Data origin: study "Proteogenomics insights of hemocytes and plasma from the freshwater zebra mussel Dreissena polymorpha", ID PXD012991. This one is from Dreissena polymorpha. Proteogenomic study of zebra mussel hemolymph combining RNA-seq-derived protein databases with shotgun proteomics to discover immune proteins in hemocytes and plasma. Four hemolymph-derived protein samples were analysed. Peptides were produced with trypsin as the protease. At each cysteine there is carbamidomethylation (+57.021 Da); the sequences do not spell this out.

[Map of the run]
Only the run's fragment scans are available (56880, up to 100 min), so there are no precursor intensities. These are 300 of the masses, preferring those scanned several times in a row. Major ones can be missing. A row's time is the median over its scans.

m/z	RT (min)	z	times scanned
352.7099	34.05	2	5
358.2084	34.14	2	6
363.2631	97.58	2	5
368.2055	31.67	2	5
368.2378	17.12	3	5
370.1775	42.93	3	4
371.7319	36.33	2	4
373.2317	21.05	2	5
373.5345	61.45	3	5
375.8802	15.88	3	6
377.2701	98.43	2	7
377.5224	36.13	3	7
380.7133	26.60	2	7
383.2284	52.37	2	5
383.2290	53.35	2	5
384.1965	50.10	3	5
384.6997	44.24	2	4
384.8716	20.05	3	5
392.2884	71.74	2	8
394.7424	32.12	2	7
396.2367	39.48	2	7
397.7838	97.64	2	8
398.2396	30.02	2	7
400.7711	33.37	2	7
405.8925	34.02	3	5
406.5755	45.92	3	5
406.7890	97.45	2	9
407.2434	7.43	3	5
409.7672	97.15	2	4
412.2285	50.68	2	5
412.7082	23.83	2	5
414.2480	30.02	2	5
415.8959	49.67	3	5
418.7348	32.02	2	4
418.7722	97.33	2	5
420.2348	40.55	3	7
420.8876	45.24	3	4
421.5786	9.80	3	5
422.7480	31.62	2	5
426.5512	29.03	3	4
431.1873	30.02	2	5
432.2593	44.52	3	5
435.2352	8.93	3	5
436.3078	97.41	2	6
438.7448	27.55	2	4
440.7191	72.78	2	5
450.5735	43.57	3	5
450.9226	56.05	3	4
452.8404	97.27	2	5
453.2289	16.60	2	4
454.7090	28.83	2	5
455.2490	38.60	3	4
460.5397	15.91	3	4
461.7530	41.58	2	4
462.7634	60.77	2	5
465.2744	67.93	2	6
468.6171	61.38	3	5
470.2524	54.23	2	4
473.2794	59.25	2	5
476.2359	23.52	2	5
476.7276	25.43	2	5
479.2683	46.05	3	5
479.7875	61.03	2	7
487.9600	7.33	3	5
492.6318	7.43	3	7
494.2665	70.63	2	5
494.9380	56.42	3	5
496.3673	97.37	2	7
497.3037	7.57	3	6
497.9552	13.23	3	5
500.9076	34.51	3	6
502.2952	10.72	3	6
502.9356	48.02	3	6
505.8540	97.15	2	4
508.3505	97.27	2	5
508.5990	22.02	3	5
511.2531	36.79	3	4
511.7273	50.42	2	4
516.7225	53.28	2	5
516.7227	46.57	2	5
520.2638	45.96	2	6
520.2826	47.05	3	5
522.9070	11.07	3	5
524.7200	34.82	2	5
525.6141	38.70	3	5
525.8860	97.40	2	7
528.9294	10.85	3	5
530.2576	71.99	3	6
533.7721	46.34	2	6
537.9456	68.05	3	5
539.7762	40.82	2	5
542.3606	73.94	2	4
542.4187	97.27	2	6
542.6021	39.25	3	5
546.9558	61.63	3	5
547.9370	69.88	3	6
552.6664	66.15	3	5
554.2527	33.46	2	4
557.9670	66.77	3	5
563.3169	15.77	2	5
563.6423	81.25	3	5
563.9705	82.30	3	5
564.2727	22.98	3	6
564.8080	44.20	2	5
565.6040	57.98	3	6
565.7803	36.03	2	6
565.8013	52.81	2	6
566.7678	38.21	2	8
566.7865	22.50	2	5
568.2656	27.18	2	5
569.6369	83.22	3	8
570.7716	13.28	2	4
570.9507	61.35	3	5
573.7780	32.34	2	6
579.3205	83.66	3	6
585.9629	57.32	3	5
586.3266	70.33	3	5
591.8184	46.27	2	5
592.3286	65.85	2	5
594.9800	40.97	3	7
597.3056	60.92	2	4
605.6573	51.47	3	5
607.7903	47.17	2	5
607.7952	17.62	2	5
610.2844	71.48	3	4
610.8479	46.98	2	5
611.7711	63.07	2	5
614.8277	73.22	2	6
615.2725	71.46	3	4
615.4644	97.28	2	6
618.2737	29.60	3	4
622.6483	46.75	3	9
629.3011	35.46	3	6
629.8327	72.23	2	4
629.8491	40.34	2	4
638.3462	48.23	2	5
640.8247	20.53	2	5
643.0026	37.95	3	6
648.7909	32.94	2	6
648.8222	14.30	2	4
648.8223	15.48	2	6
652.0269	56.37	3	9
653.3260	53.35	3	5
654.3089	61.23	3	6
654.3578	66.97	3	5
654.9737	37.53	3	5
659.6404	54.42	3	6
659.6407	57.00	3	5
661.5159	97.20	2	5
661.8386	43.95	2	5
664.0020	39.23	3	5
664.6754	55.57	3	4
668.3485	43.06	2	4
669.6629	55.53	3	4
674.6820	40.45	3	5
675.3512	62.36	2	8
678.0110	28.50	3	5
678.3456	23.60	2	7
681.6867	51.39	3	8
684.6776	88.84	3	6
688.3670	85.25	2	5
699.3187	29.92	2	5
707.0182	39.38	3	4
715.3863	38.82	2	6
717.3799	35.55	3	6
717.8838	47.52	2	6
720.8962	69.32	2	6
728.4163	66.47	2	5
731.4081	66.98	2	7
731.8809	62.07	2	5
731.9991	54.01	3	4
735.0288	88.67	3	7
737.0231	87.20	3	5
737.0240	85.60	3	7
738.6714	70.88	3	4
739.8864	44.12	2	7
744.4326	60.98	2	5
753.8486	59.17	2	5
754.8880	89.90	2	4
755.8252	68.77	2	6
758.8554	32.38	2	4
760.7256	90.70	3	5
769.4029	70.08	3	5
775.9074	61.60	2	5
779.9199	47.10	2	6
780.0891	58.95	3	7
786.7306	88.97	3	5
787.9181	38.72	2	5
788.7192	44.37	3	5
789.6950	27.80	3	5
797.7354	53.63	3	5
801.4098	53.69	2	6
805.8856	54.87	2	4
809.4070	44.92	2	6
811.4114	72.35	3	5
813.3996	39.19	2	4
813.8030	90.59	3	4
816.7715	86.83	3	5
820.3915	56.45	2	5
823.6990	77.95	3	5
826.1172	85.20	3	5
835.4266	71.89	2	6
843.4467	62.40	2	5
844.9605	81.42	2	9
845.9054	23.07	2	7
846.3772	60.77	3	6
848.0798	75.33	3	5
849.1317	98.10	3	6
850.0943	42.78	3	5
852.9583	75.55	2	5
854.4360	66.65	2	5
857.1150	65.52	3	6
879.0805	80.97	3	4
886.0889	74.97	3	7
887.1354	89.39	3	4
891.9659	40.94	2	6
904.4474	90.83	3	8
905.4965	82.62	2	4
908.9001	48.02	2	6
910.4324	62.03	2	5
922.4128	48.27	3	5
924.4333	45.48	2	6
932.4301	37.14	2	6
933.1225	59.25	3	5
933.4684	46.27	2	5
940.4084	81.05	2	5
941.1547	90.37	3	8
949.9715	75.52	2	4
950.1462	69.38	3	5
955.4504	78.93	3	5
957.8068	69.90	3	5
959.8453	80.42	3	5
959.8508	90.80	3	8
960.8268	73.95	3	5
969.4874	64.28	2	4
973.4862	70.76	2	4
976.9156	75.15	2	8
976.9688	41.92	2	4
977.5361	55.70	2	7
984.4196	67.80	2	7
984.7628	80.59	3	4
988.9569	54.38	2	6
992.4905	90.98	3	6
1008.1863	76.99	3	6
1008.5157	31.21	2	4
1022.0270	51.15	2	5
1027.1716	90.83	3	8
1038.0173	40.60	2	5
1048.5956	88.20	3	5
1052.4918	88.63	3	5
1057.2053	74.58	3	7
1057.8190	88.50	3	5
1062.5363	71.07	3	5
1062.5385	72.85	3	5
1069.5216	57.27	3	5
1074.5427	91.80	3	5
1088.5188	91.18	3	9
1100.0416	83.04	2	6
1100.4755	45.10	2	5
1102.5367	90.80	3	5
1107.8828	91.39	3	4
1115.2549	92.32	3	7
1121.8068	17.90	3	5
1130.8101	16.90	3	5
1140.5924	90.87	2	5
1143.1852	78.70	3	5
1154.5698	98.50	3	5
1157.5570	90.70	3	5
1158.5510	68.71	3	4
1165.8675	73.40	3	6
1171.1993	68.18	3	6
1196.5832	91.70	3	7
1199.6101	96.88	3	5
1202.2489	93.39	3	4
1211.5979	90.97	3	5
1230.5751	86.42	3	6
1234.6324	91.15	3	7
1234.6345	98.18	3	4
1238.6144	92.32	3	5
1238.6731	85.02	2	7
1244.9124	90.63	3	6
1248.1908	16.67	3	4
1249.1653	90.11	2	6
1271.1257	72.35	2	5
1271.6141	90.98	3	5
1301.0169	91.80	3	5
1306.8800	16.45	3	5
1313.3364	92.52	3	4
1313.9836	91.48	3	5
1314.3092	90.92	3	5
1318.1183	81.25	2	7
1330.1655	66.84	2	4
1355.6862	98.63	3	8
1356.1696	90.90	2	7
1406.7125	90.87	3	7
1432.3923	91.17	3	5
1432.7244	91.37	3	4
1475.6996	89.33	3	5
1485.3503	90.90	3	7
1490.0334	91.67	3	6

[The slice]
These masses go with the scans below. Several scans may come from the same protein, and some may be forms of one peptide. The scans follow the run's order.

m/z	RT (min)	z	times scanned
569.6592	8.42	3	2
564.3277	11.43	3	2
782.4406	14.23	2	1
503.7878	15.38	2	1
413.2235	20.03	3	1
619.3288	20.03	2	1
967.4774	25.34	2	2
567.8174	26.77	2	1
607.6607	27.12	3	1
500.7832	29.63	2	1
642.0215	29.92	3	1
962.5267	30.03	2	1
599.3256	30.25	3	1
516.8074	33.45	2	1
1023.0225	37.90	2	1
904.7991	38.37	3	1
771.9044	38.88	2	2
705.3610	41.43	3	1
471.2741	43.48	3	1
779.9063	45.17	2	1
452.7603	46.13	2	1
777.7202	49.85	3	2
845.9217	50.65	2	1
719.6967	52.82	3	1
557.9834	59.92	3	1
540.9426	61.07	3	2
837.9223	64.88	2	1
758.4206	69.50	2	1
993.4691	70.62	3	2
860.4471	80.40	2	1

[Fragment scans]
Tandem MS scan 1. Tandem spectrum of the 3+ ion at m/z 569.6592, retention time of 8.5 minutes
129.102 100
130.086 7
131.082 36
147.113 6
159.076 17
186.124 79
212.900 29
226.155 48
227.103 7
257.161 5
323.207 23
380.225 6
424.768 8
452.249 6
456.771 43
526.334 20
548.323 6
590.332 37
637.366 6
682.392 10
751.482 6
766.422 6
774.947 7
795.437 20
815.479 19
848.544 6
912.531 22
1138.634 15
Peptide call: SAGKPKPEPPKPAM(ox)KK
Chance of being right: 0.90
From: Uncharacterized protein (DPMN_130614, A0A9D4HBB2)
Annotated peaks: 129.102 y(1)-18; 186.124 int. GK; 226.155 int. KP; 456.771 y(8)^2+; 590.332 y(5); 131.082 a(2); 323.207 int. PKP; 912.531 y(8); 526.334 y(5)-64; 795.437 b(8); 815.479 y(7); 159.076 b(2); 1138.634 y(10); 682.392 y(12)^2+; 424.768 y(8)-64^2+; 774.947 y(14)^2+; 130.086 y(1)-17; 227.103 int. PE; 147.113 y(1); 751.482 y(7)-64; 548.323 precursor-64^3+; 452.249 int. PKPE; 257.161 int. AGK

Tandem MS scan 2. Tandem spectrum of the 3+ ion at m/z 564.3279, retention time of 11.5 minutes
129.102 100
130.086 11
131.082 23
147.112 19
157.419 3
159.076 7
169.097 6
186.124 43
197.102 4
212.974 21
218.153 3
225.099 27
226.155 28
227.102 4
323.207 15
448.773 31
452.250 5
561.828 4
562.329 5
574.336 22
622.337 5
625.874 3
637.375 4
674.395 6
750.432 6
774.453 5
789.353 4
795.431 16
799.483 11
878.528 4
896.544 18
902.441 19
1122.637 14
Relative to scan 1, this peptide measures about 15.99 Da lighter. Shared peaks include scan 1's b(2), b(8) and y(1). Moved by the same mass, divided by the ion's charge: that scan's y(5) to 574.336, y(7) to 799.483, y(8) to 896.544, y(8)^2+ to 448.773, y(10) to 1122.637.
Peptide call: SAGKPKPEPPKPAMKK
Chance of being right: 0.99
From: Uncharacterized protein (DPMN_130614, A0A9D4HBB2)
Annotated peaks: 129.102 y(1)-18; 448.773 y(8)^2+; 131.082 a(2); 574.336 y(5); 147.112 y(1); 896.544 y(8); 795.431 b(8); 323.207 int. PKP; 1122.637 y(10); 799.483 y(7); 130.086 y(1)-17; 159.076 b(2); 674.395 y(12)^2+; 452.250 int. PKPE; 622.337 int. PPKPAM; 562.329 y(10)^2+ M+1; 561.828 y(10)^2+; 625.874 y(11)^2+

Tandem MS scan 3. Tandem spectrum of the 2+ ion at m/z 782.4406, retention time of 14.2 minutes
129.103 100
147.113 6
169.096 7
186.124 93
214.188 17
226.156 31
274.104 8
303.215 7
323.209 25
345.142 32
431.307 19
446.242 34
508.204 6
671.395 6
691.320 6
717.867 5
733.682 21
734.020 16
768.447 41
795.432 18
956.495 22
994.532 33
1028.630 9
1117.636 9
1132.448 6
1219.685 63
Peptide call: SAGKPKPEPPKPAMK with an M+1 precursor
Chance of being right: 0.90
From: Uncharacterized protein (DPMN_130614, A0A9D4HBB2)
Annotated peaks: 129.103 y(1)-18; 1219.685 y(11); 768.447 y(7); 446.242 y(4); 994.532 y(9); 323.209 int. PKP; 795.432 b(8); 1117.636 b(11); 147.113 y(1); 671.395 y(6)

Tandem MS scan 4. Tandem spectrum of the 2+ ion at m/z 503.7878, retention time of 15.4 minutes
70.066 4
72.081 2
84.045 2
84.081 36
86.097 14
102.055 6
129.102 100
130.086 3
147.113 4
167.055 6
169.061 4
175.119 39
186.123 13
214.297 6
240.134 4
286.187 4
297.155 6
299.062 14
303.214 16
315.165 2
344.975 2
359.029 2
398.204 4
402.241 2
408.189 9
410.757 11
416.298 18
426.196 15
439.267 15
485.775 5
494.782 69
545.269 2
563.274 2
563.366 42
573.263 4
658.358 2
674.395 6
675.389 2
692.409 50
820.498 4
Peptide call: EGKEFLKR
Chance of being right: 0.99
From: Uncharacterized protein (DPMN_130614, A0A9D4HBB2)
Annotated peaks: 494.782 precursor-18^2+; 692.409 y(5); 563.366 y(4); 175.119 y(1); 84.081 Imm-K-17; 416.298 y(3); 303.214 y(2); 439.267 y(7)^2+; 426.196 b(4)-18; 86.097 Imm-L/I; 186.123 int. GK; 410.757 y(6)^2+; 102.055 a(1); 297.155 b(3)-18; 674.395 y(5)-18; 286.187 y(2)-17; 169.061 b(2)-18; 573.263 b(5)-18; 820.498 y(6); 402.241 y(6)-17^2+; 315.165 b(3); 84.045 Imm-E-18

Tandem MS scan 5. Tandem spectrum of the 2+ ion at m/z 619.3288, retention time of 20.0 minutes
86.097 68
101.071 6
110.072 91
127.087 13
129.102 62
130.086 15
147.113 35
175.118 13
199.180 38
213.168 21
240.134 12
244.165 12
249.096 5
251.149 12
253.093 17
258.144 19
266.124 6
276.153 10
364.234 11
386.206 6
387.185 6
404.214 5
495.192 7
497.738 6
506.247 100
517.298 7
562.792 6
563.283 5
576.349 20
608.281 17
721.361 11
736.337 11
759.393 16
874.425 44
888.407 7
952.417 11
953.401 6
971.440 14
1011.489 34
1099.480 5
Peptide call: IIHDNQLQEK
Chance of being right: 0.99
From: Uncharacterized protein (DPMN_118691, A0A9D4JRB3)
Annotated peaks: 506.247 y(8)^2+; 110.072 Imm-H; 86.097 Imm-L/I; 129.102 y(1)-18; 874.425 y(7); 199.180 a(2); 147.113 y(1); 1011.489 y(8); 258.144 y(2)-18; 253.093 int. HD; 759.393 y(6); 130.086 y(1)-17; 251.149 int. IH; 364.234 b(3); 721.361 b(6); 276.153 y(2); 495.192 int. HDNQ; 517.298 y(4); 387.185 y(3)-17; 101.071 Imm-Q; 562.792 y(9)^2+; 386.206 y(3)-18; 404.214 y(3)

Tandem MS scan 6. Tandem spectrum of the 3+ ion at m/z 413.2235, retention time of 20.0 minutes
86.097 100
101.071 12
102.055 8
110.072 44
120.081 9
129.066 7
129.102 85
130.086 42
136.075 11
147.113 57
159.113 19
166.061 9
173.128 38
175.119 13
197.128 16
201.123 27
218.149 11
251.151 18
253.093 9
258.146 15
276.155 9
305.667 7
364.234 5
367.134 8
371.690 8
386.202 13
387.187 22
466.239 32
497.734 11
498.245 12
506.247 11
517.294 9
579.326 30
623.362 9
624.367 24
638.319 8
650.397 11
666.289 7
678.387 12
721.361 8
Same neutral mass as scan 5, at another charge and at about the same time. Shared peaks include scan 5's b(3), b(6), y(1), y(2), y(4) and y(8)^2+.
Peptide call: IIHDNQLQEK
Chance of being right: 0.99
From: Uncharacterized protein (DPMN_118691, A0A9D4JRB3)
Annotated peaks: 86.097 Imm-L/I; 129.102 y(1)-18; 147.113 y(1); 110.072 Imm-H; 130.086 y(1)-17; 387.187 y(3)-17; 251.151 int. IH; 258.146 y(2)-18; 386.202 y(3)-18; 101.071 Imm-Q; 497.734 y(8)-17^2+; 506.247 y(8)^2+; 517.294 y(4); 276.155 y(2); 253.093 int. HD; 371.690 y(6)-17^2+; 102.055 Imm-E; 721.361 b(6); 367.134 int. HDN; 364.234 b(3)

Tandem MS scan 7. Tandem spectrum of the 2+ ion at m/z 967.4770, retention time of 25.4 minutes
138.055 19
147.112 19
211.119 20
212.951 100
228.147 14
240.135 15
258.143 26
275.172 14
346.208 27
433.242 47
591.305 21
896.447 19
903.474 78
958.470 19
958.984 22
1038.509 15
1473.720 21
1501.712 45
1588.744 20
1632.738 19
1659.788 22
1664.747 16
Peptide call: ARPEAEEIGSTTTSASAQK
Chance of being right: 0.90
From: Signal peptidase complex subunit 1 (DPMN_119604, A0A9D4JS31)
Annotated peaks: 433.242 y(4); 1501.712 b(15); 346.208 y(3); 258.143 y(2)-17; 1659.788 b(17); 1473.720 a(15); 591.305 y(6); 1588.744 b(16); 211.119 b(2)-17; 896.447 b(8); 147.112 y(1); 958.470 precursor-18^2+; 1038.509 y(11); 275.172 y(2); 228.147 b(2)

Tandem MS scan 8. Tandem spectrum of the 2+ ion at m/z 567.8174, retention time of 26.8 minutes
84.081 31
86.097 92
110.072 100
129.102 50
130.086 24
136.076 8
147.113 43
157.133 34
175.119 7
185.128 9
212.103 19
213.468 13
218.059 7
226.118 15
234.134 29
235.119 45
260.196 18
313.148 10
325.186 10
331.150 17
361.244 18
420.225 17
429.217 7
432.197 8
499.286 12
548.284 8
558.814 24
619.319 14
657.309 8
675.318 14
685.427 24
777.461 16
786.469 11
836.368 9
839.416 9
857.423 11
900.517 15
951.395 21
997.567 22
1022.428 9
Peptide call: HPNTPQVTLK
Chance of being right: 0.99
From: Uncharacterized protein (DPMN_118691, A0A9D4JRB3)
Annotated peaks: 110.072 Imm-H; 86.097 Imm-L/I; 129.102 y(1)-18; 235.119 b(2); 147.113 y(1); 84.081 Imm-K-17; 558.814 precursor-18^2+; 130.086 y(1)-17; 685.427 y(6); 997.567 y(9); 212.103 int. PN; 260.196 y(2); 361.244 y(3); 331.150 b(3)-18; 226.118 int. PQ; 900.517 y(8); 675.318 b(6); 499.286 y(9)^2+; 857.423 b(8)-18; 786.469 y(7); 313.148 int. PNT; 325.186 int. PQV; 432.197 b(4)-18; 657.309 b(6)-18; 429.217 b(8)-18^2+

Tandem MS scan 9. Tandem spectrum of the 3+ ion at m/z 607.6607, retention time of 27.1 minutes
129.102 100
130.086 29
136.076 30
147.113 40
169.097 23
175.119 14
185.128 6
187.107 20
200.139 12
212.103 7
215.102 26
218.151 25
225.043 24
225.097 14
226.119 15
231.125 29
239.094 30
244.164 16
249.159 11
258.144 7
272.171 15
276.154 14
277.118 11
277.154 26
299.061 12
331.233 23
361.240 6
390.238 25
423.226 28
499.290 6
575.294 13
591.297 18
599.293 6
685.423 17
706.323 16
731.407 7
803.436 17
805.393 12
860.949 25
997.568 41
Peptide call: VDGSGAAKHPNTPQVTLK with an M+1 precursor
Chance of being right: 0.90
From: Uncharacterized protein (DPMN_118691, A0A9D4JRB3)
Annotated peaks: 129.102 y(1)-18; 997.568 y(9); 147.113 y(1); 130.086 y(1)-17; 215.102 b(2); 860.949 y(17)^2+; 187.107 a(2); 803.436 y(16)^2+; 685.423 y(6); 805.393 b(9)-18; 731.407 y(14)^2+; 361.240 y(3); 499.290 y(9)^2+

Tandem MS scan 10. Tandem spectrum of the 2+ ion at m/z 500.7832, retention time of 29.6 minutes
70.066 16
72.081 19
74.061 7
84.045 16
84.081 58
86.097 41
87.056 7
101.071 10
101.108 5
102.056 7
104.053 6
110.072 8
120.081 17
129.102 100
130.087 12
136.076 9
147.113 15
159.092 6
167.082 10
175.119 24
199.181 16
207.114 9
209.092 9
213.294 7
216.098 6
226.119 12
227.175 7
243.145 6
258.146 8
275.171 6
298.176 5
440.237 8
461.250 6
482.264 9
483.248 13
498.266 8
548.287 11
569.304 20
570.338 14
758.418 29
Peptide call: KNPLSWQK
Chance of being right: 0.99
From: Signal peptidase complex subunit 1 (DPMN_119604, A0A9D4JS31)
Annotated peaks: 129.102 y(1)-18; 84.081 Imm-K-17; 86.097 Imm-L/I; 758.418 y(6); 70.066 Imm-P; 84.045 Imm-Q-17; 147.113 y(1); 130.087 y(1)-17; 226.119 b(2)-17; 548.287 y(4); 101.071 Imm-Q; 258.146 y(2)-17; 87.056 Imm-N; 461.250 y(3); 159.092 Imm-W; 243.145 b(2); 275.171 y(2); 298.176 int. PLS; 101.108 a(1)

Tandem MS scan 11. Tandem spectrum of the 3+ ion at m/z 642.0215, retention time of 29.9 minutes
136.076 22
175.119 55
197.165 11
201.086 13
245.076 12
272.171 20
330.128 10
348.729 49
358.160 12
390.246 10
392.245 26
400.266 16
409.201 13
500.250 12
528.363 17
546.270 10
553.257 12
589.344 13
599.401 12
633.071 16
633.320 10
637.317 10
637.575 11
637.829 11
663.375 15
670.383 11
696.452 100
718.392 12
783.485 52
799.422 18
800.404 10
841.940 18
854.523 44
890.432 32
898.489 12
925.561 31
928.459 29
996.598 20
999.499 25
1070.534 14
Peptide call: KLDEIAEEAAASPAKKPR
Chance of being right: 0.99
From: Uncharacterized protein (DPMN_130614, A0A9D4HBB2)
Annotated peaks: 696.452 y(6); 175.119 y(1); 783.485 y(7); 348.729 y(6)^2+; 854.523 y(8); 925.561 y(9); 928.459 b(8); 392.245 y(7)^2+; 999.499 b(9); 272.171 y(2); 996.598 y(10); 841.940 y(16)^2+; 799.422 b(7); 528.363 y(4); 400.266 y(3); 1070.534 b(10); 201.086 int. AE; 358.160 int. LDE; 898.489 y(17)^2+; 245.076 int. DE; 599.401 y(5); 500.250 b(9)^2+; 670.383 b(6); 330.128 int. AEE

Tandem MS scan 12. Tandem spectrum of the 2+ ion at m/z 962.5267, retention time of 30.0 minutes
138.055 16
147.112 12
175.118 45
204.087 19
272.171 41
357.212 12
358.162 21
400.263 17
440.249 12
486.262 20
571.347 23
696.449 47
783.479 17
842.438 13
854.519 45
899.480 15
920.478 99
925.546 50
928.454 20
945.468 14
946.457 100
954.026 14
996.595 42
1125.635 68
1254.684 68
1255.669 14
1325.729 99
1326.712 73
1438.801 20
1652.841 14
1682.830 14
The same neutral mass as scan 11, at another charge and at about the same time. Shared peaks include that scan's y(1), y(2), y(3), y(6), y(7), y(8), y(9) and y(10).
Peptide call: KLDEIAEEAAASPAKKPR
Chance of being right: 0.99
From: Uncharacterized protein (DPMN_130614, A0A9D4HBB2)
Annotated peaks: 1325.729 y(13); 1125.635 y(11); 1254.684 y(12); 925.546 y(9); 696.449 y(6); 854.519 y(8); 175.118 y(1); 996.595 y(10); 272.171 y(2); 358.162 int. LDE; 486.262 b(4); 928.454 b(8); 1438.801 y(14); 400.263 y(3); 783.479 y(7); 954.026 precursor-17^2+; 357.212 b(3)

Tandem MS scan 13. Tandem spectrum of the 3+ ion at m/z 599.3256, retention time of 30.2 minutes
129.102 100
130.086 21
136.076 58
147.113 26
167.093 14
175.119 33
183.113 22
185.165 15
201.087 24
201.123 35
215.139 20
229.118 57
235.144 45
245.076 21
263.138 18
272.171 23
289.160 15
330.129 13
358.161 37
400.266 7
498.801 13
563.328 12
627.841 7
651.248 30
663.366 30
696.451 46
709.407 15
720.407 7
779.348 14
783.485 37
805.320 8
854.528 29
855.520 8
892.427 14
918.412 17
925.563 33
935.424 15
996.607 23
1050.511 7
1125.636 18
Relative to scan 12, this peptide measures about 128.08 Da lighter. Shared peaks include scan 12's y(2), y(3), y(6), y(7), y(8), y(9), y(10) and y(11).
Peptide call: LDEIAEEAAASPAKKPR
Chance of being right: 0.99
From: Uncharacterized protein (DPMN_130614, A0A9D4HBB2)
Annotated peaks: 229.118 b(2); 696.451 y(6); 358.161 b(3); 783.485 y(7); 201.123 a(2); 925.563 y(9); 175.119 y(1); 663.366 y(13)^2+; 854.528 y(8); 201.087 int. AE; 272.171 y(2); 996.607 y(10); 245.076 int. DE; 1125.636 y(11); 498.801 y(10)^2+; 330.129 int. AEE; 563.328 y(11)^2+; 627.841 y(12)^2+; 400.266 y(3)

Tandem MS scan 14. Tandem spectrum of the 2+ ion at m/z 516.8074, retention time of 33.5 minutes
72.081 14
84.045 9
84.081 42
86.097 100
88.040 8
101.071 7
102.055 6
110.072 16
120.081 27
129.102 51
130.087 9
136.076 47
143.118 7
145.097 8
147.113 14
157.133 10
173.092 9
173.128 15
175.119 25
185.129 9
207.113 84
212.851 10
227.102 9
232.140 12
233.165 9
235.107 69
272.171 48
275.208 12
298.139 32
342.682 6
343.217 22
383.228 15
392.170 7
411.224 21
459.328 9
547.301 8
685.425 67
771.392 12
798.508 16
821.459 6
Peptide call: AYLPEAIKK
Chance of being right: 0.99
From: Signal peptidase complex subunit 1 (DPMN_119604, A0A9D4JS31)
Annotated peaks: 86.097 Imm-L/I; 207.113 a(2); 235.107 b(2); 685.425 y(6); 129.102 y(1)-18; 136.076 Imm-Y; 84.081 Imm-K-17; 298.139 int. PEA; 343.217 y(6)^2+; 411.224 int. LPEA; 798.508 y(7); 147.113 y(1); 275.208 y(2); 157.133 int. AI-28; 185.129 int. AI; 130.087 y(1)-17; 227.102 int. PE; 84.045 Imm-E-18; 459.328 y(4); 102.055 Imm-E

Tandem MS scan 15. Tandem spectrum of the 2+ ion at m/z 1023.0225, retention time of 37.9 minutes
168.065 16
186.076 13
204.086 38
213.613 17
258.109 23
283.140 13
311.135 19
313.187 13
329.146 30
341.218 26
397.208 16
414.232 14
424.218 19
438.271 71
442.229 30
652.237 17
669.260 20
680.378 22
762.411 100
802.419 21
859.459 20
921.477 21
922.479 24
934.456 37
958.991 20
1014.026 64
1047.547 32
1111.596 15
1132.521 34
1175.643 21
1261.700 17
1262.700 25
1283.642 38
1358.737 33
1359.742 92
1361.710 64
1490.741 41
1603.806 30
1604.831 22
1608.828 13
Peptide call: EGAALLEGEKLGDTRQETK
Chance of being right: 0.90
From: Uncharacterized protein (DPMN_130614, A0A9D4HBB2)
Annotated peaks: 762.411 y(6); 1014.026 precursor-18^2+; 1361.710 y(12); 1490.741 y(13); 1283.642 b(13); 934.456 y(8); 1047.547 y(9); 1603.806 y(14); 442.229 b(5); 329.146 b(4); 258.109 b(3); 802.419 y(14)^2+; 1175.643 y(10); 921.477 y(17)-17^2+; 424.218 b(5)-18; 311.135 b(4)-18; 1111.596 b(11); 414.232 a(5); 313.187 int. GAAL

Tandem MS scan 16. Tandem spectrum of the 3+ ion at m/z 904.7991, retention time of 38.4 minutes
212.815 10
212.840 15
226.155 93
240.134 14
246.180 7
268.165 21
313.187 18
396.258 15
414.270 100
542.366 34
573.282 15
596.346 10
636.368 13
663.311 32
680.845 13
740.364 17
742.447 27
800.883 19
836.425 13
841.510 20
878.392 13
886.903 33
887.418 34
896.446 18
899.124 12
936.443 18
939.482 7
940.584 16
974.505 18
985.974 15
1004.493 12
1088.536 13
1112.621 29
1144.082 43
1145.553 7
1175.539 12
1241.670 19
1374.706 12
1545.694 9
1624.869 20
Peptide call: (ac)-ASPKPEIAHDGPTQEGDVVAEKPAVK
Chance of being right: 0.90
From: Uncharacterized protein (DPMN_130614, A0A9D4HBB2)
Annotated peaks: 414.270 y(4); 226.155 int. PK; 1144.082 y(22)^2+; 542.366 y(5); 886.903 b(17)^2+; 663.311 int. PEIAHD; 1112.621 y(11); 742.447 y(7); 268.165 int. PAV; 1624.869 y(16); 841.510 y(8); 1241.670 y(12); 800.883 b(15)^2+; 936.443 b(18)^2+; 313.187 int. SPK; 940.584 y(9); 985.974 b(19)^2+; 396.258 y(4)-18; 573.282 b(11)^2+; 636.368 int. PKPEIA; 1088.536 b(10); 878.392 b(17)-17^2+; 899.124 precursor-17^3+; 246.180 y(2); 1145.553 b(11)

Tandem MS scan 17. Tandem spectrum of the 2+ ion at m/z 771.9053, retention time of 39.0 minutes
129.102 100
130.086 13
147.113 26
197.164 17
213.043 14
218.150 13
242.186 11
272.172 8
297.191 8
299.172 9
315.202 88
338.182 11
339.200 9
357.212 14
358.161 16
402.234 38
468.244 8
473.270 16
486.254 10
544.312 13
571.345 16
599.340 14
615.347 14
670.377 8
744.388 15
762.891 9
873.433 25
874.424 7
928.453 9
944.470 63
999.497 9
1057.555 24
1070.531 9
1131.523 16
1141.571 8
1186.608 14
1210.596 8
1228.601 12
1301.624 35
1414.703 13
Compared with scan 12, the neutral mass is about 381.24 Da lighter. The peaks in common include scan 12's b(3), b(4) and b(8). Moved by the same mass: that scan's y(6) to 315.202 (y(3) here), y(7) to 402.234 (y(4) here), y(8) to 473.270 (y(5) here), y(9) to 544.312 (y(6) here), y(10) to 615.347 (y(7) here).
Peptide call: KLDEIAEEAAASPAK
Chance of being right: 0.99
From: Uncharacterized protein (DPMN_130614, A0A9D4HBB2)
Annotated peaks: 129.102 y(1)-18; 315.202 y(3); 944.470 y(10); 402.234 y(4); 1301.624 y(13); 147.113 y(1); 873.433 y(9); 1057.555 y(11); 473.270 y(5); 358.161 int. LDE; 571.345 a(5); 744.388 y(8); 1186.608 y(12); 615.347 y(7); 357.212 b(3); 599.340 b(5); 1414.703 y(14); 544.312 y(6); 218.150 y(2); 130.086 y(1)-17; 1228.601 b(12); 242.186 b(2); 486.254 b(4); 999.497 b(9); 339.200 b(3)-18; 1070.531 b(10); 299.172 y(7)-18^2+; 928.453 b(8); 762.891 precursor-18^2+; 1141.571 b(11); 297.191 y(3)-18; 468.244 b(4)-18; 1210.596 b(12)-18; 670.377 b(6)

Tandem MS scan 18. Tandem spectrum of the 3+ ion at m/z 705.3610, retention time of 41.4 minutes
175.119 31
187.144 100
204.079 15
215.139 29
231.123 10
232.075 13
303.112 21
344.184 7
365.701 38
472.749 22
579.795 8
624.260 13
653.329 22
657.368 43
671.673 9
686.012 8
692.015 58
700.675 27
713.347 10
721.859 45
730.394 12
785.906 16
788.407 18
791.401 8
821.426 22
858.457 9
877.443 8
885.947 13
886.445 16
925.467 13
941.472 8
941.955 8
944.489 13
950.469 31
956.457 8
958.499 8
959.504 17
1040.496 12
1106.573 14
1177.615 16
Peptide call: TLEEAKHFVDVDVNEGRR
Chance of being right: 0.99
From: Uncharacterized protein (DPMN_130614, A0A9D4HBB2)
Annotated peaks: 187.144 a(2); 721.859 y(12)^2+; 365.701 y(6)^2+; 175.119 y(1); 950.469 y(16)^2+; 215.139 b(2); 653.329 y(11)^2+; 472.749 y(8)^2+; 821.426 y(14)^2+; 785.906 y(13)^2+; 886.445 y(15)^2+ M+1; 885.947 y(15)^2+; 944.489 y(8); 730.394 y(6); 713.347 y(12)-17^2+; 671.673 y(17)^3+; 791.401 b(7)-18; 941.955 y(16)-17^2+; 579.795 y(10)^2+; 344.184 b(3)

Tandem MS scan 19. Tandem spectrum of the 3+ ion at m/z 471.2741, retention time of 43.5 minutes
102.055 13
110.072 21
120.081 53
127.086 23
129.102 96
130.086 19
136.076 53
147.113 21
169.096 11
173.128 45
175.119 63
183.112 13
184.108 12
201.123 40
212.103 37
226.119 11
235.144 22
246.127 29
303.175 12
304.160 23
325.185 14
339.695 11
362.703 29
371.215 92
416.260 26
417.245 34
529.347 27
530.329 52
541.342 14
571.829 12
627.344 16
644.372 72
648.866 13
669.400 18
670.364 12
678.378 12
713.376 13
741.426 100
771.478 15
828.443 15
Peptide call: no reliable match

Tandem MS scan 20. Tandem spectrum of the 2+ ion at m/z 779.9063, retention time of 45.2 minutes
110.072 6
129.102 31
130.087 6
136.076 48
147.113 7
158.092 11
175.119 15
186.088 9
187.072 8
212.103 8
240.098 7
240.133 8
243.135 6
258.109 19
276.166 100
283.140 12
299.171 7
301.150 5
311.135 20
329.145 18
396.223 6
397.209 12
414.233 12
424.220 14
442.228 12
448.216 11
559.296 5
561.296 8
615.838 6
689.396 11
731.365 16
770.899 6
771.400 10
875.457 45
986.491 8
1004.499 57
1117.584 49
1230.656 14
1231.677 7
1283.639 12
Against scan 15, the neutral mass is about 486.23 Da lighter. The peaks in common include scan 15's b(3), b(4), b(5) and b(13). Shifted by that mass: scan 15's y(8) to 448.216 (y(4) here), y(10) to 689.396 (y(6) here), y(12) to 875.457 (y(8) here), y(13) to 1004.499 (y(9) here), y(14) to 1117.584 (y(10) here).
Peptide call: EGAALLEGEKLGDTR
Chance of being right: 0.99
From: Uncharacterized protein (DPMN_130614, A0A9D4HBB2)
Annotated peaks: 276.166 y(2); 1004.499 y(9); 1117.584 y(10); 875.457 y(8); 311.135 b(4)-18; 258.109 b(3); 329.145 b(4); 175.119 y(1); 424.220 b(5)-18; 1230.656 y(11); 414.233 a(5); 1283.639 b(13); 442.228 b(5); 448.216 y(4); 158.092 y(1)-17; 689.396 y(6); 771.400 precursor-17^2+; 187.072 b(2); 986.491 y(9)-18; 561.296 y(5); 240.098 b(3)-18; 770.899 precursor-18^2+; 243.135 int. LE; 615.838 y(11)^2+; 301.150 a(4); 559.296 y(10)^2+

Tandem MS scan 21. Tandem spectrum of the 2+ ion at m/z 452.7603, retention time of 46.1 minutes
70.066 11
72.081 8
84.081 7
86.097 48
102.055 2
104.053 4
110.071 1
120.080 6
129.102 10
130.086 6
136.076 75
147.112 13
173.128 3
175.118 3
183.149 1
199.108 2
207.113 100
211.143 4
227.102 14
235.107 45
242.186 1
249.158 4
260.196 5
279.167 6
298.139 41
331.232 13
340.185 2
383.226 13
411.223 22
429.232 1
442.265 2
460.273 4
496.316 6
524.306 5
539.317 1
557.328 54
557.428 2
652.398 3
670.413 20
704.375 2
Against scan 14, the neutral mass is about 128.09 Da lighter. Recurring here: that scan's b(2) and y(1). Moved by the same mass, divided by the ion's charge: that scan's y(4) to 331.232 (y(3) here), y(6) to 557.328 (y(5) here), y(6)^2+ to 279.167 (y(5)^2+ here), y(7) to 670.413 (y(6) here).
Peptide call: AYLPEAIK
Chance of being right: 0.99
From: Signal peptidase complex subunit 1 (DPMN_119604, A0A9D4JS31)
Annotated peaks: 207.113 a(2); 136.076 Imm-Y; 557.328 y(5); 86.097 Imm-L/I; 235.107 b(2); 298.139 int. PEA; 411.223 int. LPEA; 670.413 y(6); 227.102 int. PE; 331.232 y(3); 147.112 y(1); 70.066 Imm-P; 129.102 y(1)-18; 84.081 Imm-K-17; 279.167 y(5)^2+; 130.086 y(1)-17; 260.196 y(2); 460.273 y(4); 211.143 int. LP; 652.398 y(6)-18; 442.265 y(4)-18; 199.108 int. PE-28; 102.055 Imm-E; 340.185 int. LPE; 242.186 y(2)-18; 183.149 int. LP-28; 539.317 y(5)-18

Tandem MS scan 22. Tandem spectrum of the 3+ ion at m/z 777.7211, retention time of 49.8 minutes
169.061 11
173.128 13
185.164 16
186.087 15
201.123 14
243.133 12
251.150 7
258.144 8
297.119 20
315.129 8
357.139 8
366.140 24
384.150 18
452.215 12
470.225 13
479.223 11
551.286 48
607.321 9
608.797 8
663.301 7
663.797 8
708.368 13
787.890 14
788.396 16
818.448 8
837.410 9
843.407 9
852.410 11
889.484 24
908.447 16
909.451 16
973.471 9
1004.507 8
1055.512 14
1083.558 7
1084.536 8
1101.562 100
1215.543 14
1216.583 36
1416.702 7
Peptide call: EGQSLLEGTSIDPDATTRGQQK
Chance of being right: 0.90
From: Uncharacterized protein (DPMN_130614, A0A9D4HBB2)
Annotated peaks: 1101.562 y(10); 551.286 y(10)^2+; 1216.583 y(11); 889.484 y(8); 297.119 b(3)-18; 384.150 b(4)-18; 788.396 y(15)^2+ M+1; 186.087 int. GQ; 787.890 y(15)^2+; 201.123 int. SL; 173.128 int. SL-28; 243.133 int. LE; 169.061 b(2)-18; 852.410 y(16)^2+; 843.407 y(16)-18^2+; 1084.536 y(10)-17; 1004.507 y(9); 818.448 y(7); 258.144 y(2)-17; 608.797 y(11)^2+; 315.129 b(3); 1083.558 y(10)-18; 1416.702 y(13)

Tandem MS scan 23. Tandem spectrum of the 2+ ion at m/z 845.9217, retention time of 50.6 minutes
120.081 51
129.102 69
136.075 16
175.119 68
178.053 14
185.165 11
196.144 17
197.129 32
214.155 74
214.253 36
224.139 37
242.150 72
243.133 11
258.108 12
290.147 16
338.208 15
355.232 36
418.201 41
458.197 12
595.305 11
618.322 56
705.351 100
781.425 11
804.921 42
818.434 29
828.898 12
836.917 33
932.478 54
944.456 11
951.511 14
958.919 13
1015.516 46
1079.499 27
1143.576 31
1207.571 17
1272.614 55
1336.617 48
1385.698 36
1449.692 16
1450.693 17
Peptide call: QLIEQM(ox)NLSSIQDR
Chance of being right: 0.99
From: Uncharacterized protein (DPMN_118096, A0A9D4GGW1)
Annotated peaks: 705.351 y(6); 214.155 a(2); 242.150 b(2); 175.119 y(1); 618.322 y(5); 1272.614 y(11)-64; 932.478 y(8); 1336.617 y(11); 1015.516 y(9)-64; 418.201 y(3); 224.139 b(2)-18; 1385.698 y(12)-64; 355.232 b(3); 836.917 precursor-18^2+; 1143.576 y(10)-64; 818.434 y(7); 1079.499 y(9); 1450.693 y(12) M+1; 1207.571 y(10); 290.147 y(2); 1449.692 y(12); 338.208 b(3)-17; 258.108 int. EQ; 595.305 b(5)-17; 243.133 int. IE

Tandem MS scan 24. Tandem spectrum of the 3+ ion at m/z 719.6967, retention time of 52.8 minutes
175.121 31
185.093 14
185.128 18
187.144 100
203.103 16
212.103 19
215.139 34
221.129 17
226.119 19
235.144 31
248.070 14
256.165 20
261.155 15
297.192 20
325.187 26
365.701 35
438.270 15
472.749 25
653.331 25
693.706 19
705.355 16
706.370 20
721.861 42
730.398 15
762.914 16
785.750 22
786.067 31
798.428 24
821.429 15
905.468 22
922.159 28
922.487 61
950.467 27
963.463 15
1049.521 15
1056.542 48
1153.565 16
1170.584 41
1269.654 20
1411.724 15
Peptide call: unassigned

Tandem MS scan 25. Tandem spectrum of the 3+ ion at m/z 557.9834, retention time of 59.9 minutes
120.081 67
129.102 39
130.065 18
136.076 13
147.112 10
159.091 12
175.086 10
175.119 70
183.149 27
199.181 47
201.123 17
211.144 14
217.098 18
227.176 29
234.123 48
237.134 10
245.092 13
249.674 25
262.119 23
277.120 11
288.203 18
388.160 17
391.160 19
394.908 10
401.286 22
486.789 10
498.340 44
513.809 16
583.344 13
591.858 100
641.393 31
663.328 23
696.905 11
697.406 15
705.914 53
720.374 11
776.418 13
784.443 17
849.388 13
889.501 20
Peptide call: NFEVPIKEWVVRR
Chance of being right: 0.90
From: Uncharacterized protein (DPMN_118691, A0A9D4JRB3)
Annotated peaks: 591.858 y(9)^2+; 175.119 y(1); 120.081 Imm-F; 705.914 y(11)^2+; 234.123 a(2); 641.393 y(10)^2+; 183.149 int. PI-28; 262.119 b(2); 391.160 b(3); 697.406 y(11)-17^2+; 211.144 int. PI; 583.344 y(9)-17^2+; 245.092 b(2)-17; 159.091 Imm-W; 277.120 int. FE; 696.905 y(11)-18^2+; 486.789 y(7)^2+

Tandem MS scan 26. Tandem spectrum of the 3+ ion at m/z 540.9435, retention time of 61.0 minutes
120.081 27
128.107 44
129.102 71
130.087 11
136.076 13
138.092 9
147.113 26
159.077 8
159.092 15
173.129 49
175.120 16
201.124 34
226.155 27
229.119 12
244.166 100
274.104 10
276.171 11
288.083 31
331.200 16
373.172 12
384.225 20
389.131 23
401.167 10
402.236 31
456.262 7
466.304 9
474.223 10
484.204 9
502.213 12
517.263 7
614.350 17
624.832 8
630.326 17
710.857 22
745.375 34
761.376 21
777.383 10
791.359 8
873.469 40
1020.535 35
Peptide call: unidentified

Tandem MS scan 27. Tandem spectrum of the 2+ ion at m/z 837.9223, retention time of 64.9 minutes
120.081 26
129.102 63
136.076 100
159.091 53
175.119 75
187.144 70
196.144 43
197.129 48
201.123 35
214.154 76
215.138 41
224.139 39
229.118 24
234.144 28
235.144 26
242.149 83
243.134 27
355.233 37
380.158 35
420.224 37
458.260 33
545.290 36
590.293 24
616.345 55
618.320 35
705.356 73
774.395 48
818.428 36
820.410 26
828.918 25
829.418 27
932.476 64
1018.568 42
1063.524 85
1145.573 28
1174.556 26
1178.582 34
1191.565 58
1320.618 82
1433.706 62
Compared with scan 23, the neutral mass is about 16.00 Da lighter. Recurring here: scan 23's b(2), b(3), y(1), y(5), y(6), y(7) and y(8). Shifted by that mass: that scan's y(10) to 1191.565, y(11) to 1320.618, y(12) to 1433.706.
Peptide call: QLIEQMNLSSIQDR
Chance of being right: 0.90
From: Uncharacterized protein (DPMN_118096, A0A9D4GGW1)
Annotated peaks: 1063.524 y(9); 242.149 b(2); 1320.618 y(11); 214.154 a(2); 175.119 y(1); 705.356 y(6); 932.476 y(8); 1433.706 y(12); 1191.565 y(10); 215.138 int. IE-28; 224.139 b(2)-18; 355.233 b(3); 818.428 y(7); 201.123 int. LS; 618.320 y(5); 829.418 precursor-17^2+; 243.134 int. IE; 1174.556 y(10)-17; 828.918 precursor-18^2+

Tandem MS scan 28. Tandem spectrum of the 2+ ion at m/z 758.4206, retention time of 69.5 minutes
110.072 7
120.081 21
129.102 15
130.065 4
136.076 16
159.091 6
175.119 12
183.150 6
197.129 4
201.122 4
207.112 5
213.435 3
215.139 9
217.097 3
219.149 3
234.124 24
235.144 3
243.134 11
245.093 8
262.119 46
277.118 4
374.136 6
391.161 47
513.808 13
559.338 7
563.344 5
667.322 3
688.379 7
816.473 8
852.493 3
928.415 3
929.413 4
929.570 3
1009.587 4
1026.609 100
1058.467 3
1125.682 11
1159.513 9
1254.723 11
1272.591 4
Compared with scan 25, this peptide measures about 156.10 Da lighter. The peaks in common include that scan's b(2), b(3) and y(1). Moved by the same mass, divided by the ion's charge: scan 25's y(9)^2+ to 513.808 (y(8)^2+ here), y(10)^2+ to 563.344 (y(9)^2+ here).
Peptide call: NFEVPIKEWVVR
Chance of being right: 0.99
From: Uncharacterized protein (DPMN_118691, A0A9D4JRB3)
Annotated peaks: 1026.609 y(8); 391.161 b(3); 262.119 b(2); 234.124 a(2); 120.081 Imm-F; 513.808 y(8)^2+; 175.119 y(1); 1125.682 y(9); 1254.723 y(10); 816.473 y(6); 245.093 b(2)-17; 688.379 y(5); 559.338 y(4); 374.136 b(3)-17; 159.091 Imm-W; 563.344 y(9)^2+; 197.129 int. VP; 277.118 int. FE; 1009.587 y(8)-17

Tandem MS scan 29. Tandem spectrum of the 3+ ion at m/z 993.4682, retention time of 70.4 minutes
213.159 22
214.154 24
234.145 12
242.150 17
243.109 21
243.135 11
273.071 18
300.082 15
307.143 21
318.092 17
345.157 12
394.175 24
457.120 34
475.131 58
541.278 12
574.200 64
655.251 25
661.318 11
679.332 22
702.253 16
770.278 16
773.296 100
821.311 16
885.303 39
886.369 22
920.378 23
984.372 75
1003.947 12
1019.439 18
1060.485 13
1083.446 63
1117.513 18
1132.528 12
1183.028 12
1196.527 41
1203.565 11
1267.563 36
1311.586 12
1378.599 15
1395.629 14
Peptide call: QLIEQMNLSSIQ(deam)DREICCYSISCK with an M+2 precursor
Chance of being right: 0.35
Also possible: QLIEQMN(deam)LSSIQDREICCYSISCK with an M+2 precursor 0.05
From: Uncharacterized protein (DPMN_118096, A0A9D4GGW1), if the peptide is right
Annotated peaks for the leading candidate: 394.175 y(3); 214.154 a(2); 307.143 y(2); 1117.513 y(18)^2+; 242.150 b(2); 1060.485 y(17)^2+; 1183.028 y(19)^2+; 1003.947 y(16)^2+; 1311.586 y(21)^2+

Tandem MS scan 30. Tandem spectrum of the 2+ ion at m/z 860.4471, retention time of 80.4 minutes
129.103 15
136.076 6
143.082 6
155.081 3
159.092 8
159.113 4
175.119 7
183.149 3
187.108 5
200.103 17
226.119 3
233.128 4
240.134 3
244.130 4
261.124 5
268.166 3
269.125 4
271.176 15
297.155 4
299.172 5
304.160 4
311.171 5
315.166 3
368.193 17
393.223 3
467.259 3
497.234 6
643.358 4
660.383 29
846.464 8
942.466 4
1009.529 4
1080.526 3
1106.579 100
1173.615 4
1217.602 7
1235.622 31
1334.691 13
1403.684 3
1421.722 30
Peptide call: AAGVSVEPYWPGLFAR
Chance of being right: 0.99
From: Large ribosomal subunit protein P1 (DPMN_183119, A0A9D4DGM2)
Annotated peaks: 1106.579 y(9); 1235.622 y(10); 1421.722 y(12); 660.383 y(6); 368.193 b(5)-18; 200.103 b(3); 271.176 a(4); 1334.691 y(11); 159.092 Imm-W; 846.464 y(7); 1217.602 y(10)-18; 175.119 y(1); 143.082 b(2); 136.076 Imm-Y; 261.124 int. PY; 299.172 b(4); 187.108 int. VS; 1009.529 y(8); 643.358 y(6)-17; 159.113 int. VS-28; 244.130 int. GVS; 233.128 int. PY-28; 226.119 int. GVS-18; 467.259 b(6)-18; 268.166 int. PGL; 155.081 int. PG; 315.166 int. AGVS; 393.223 y(3)

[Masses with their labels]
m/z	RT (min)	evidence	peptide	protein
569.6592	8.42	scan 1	SAGKPKPEPPKPAM(ox)KK	Uncharacterized protein (A0A9D4HBB2)
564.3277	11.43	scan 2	SAGKPKPEPPKPAMKK	Uncharacterized protein (A0A9D4HBB2)
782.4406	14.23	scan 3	SAGKPKPEPPKPAMK with an M+1 precursor	Uncharacterized protein (A0A9D4HBB2)
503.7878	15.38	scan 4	EGKEFLKR	Uncharacterized protein (A0A9D4HBB2)
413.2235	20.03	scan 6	IIHDNQLQEK	Uncharacterized protein (A0A9D4JRB3)
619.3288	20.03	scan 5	IIHDNQLQEK	Uncharacterized protein (A0A9D4JRB3)
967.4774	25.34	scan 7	ARPEAEEIGSTTTSASAQK	Signal peptidase complex subunit 1 (A0A9D4JS31)
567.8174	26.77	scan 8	HPNTPQVTLK	Uncharacterized protein (A0A9D4JRB3)
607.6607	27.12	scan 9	VDGSGAAKHPNTPQVTLK with an M+1 precursor	Uncharacterized protein (A0A9D4JRB3)
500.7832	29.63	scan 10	KNPLSWQK	Signal peptidase complex subunit 1 (A0A9D4JS31)
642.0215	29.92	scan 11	KLDEIAEEAAASPAKKPR	Uncharacterized protein (A0A9D4HBB2)
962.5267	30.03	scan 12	KLDEIAEEAAASPAKKPR	Uncharacterized protein (A0A9D4HBB2)
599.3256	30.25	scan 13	LDEIAEEAAASPAKKPR	Uncharacterized protein (A0A9D4HBB2)
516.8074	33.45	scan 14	AYLPEAIKK	Signal peptidase complex subunit 1 (A0A9D4JS31)
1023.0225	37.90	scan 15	EGAALLEGEKLGDTRQETK	Uncharacterized protein (A0A9D4HBB2)
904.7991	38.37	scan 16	(ac)-ASPKPEIAHDGPTQEGDVVAEKPAVK	Uncharacterized protein (A0A9D4HBB2)
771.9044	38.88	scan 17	KLDEIAEEAAASPAK	Uncharacterized protein (A0A9D4HBB2)
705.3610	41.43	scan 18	TLEEAKHFVDVDVNEGRR	Uncharacterized protein (A0A9D4HBB2)
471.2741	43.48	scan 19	unknown	-
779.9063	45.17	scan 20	EGAALLEGEKLGDTR	Uncharacterized protein (A0A9D4HBB2)
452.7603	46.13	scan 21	AYLPEAIK	Signal peptidase complex subunit 1 (A0A9D4JS31)
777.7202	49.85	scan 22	EGQSLLEGTSIDPDATTRGQQK	Uncharacterized protein (A0A9D4HBB2)
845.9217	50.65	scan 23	QLIEQM(ox)NLSSIQDR	Uncharacterized protein (A0A9D4GGW1)
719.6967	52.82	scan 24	unknown	-
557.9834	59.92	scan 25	NFEVPIKEWVVRR	Uncharacterized protein (A0A9D4JRB3)
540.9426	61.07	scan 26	unknown	-
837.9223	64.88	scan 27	QLIEQMNLSSIQDR	Uncharacterized protein (A0A9D4GGW1)
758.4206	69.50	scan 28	NFEVPIKEWVVR	Uncharacterized protein (A0A9D4JRB3)
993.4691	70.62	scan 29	QLIEQMNLSSIQ(deam)DREICCYSISCK with an M+2 precursor (only a guess)	Uncharacterized protein (A0A9D4GGW1), if the peptide is right
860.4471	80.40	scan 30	AAGVSVEPYWPGLFAR	Large ribosomal subunit protein P1 (A0A9D4DGM2)

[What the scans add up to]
- Scans 1, 2, 3, 4, 11, 12, 13, 15, 16, 17, 18, 20 and 22: 11 peptides of Uncharacterized protein (DPMN_130614, A0A9D4HBB2). These scans cover residues 2-27, 38-77, 90-108, 125-142, 145-160 and 170-177 of its 208 residues.
- Scans 5, 6, 8, 9, 25 and 28: 5 peptides of Uncharacterized protein (DPMN_118691, A0A9D4JRB3). These scans cover residues 118-158 of its 626 residues.
- Scans 7, 10, 14 and 21: 4 peptides of Signal peptidase complex subunit 1 (DPMN_119604, A0A9D4JS31). These scans cover residues 5-13 and 78-104 of its 109 residues.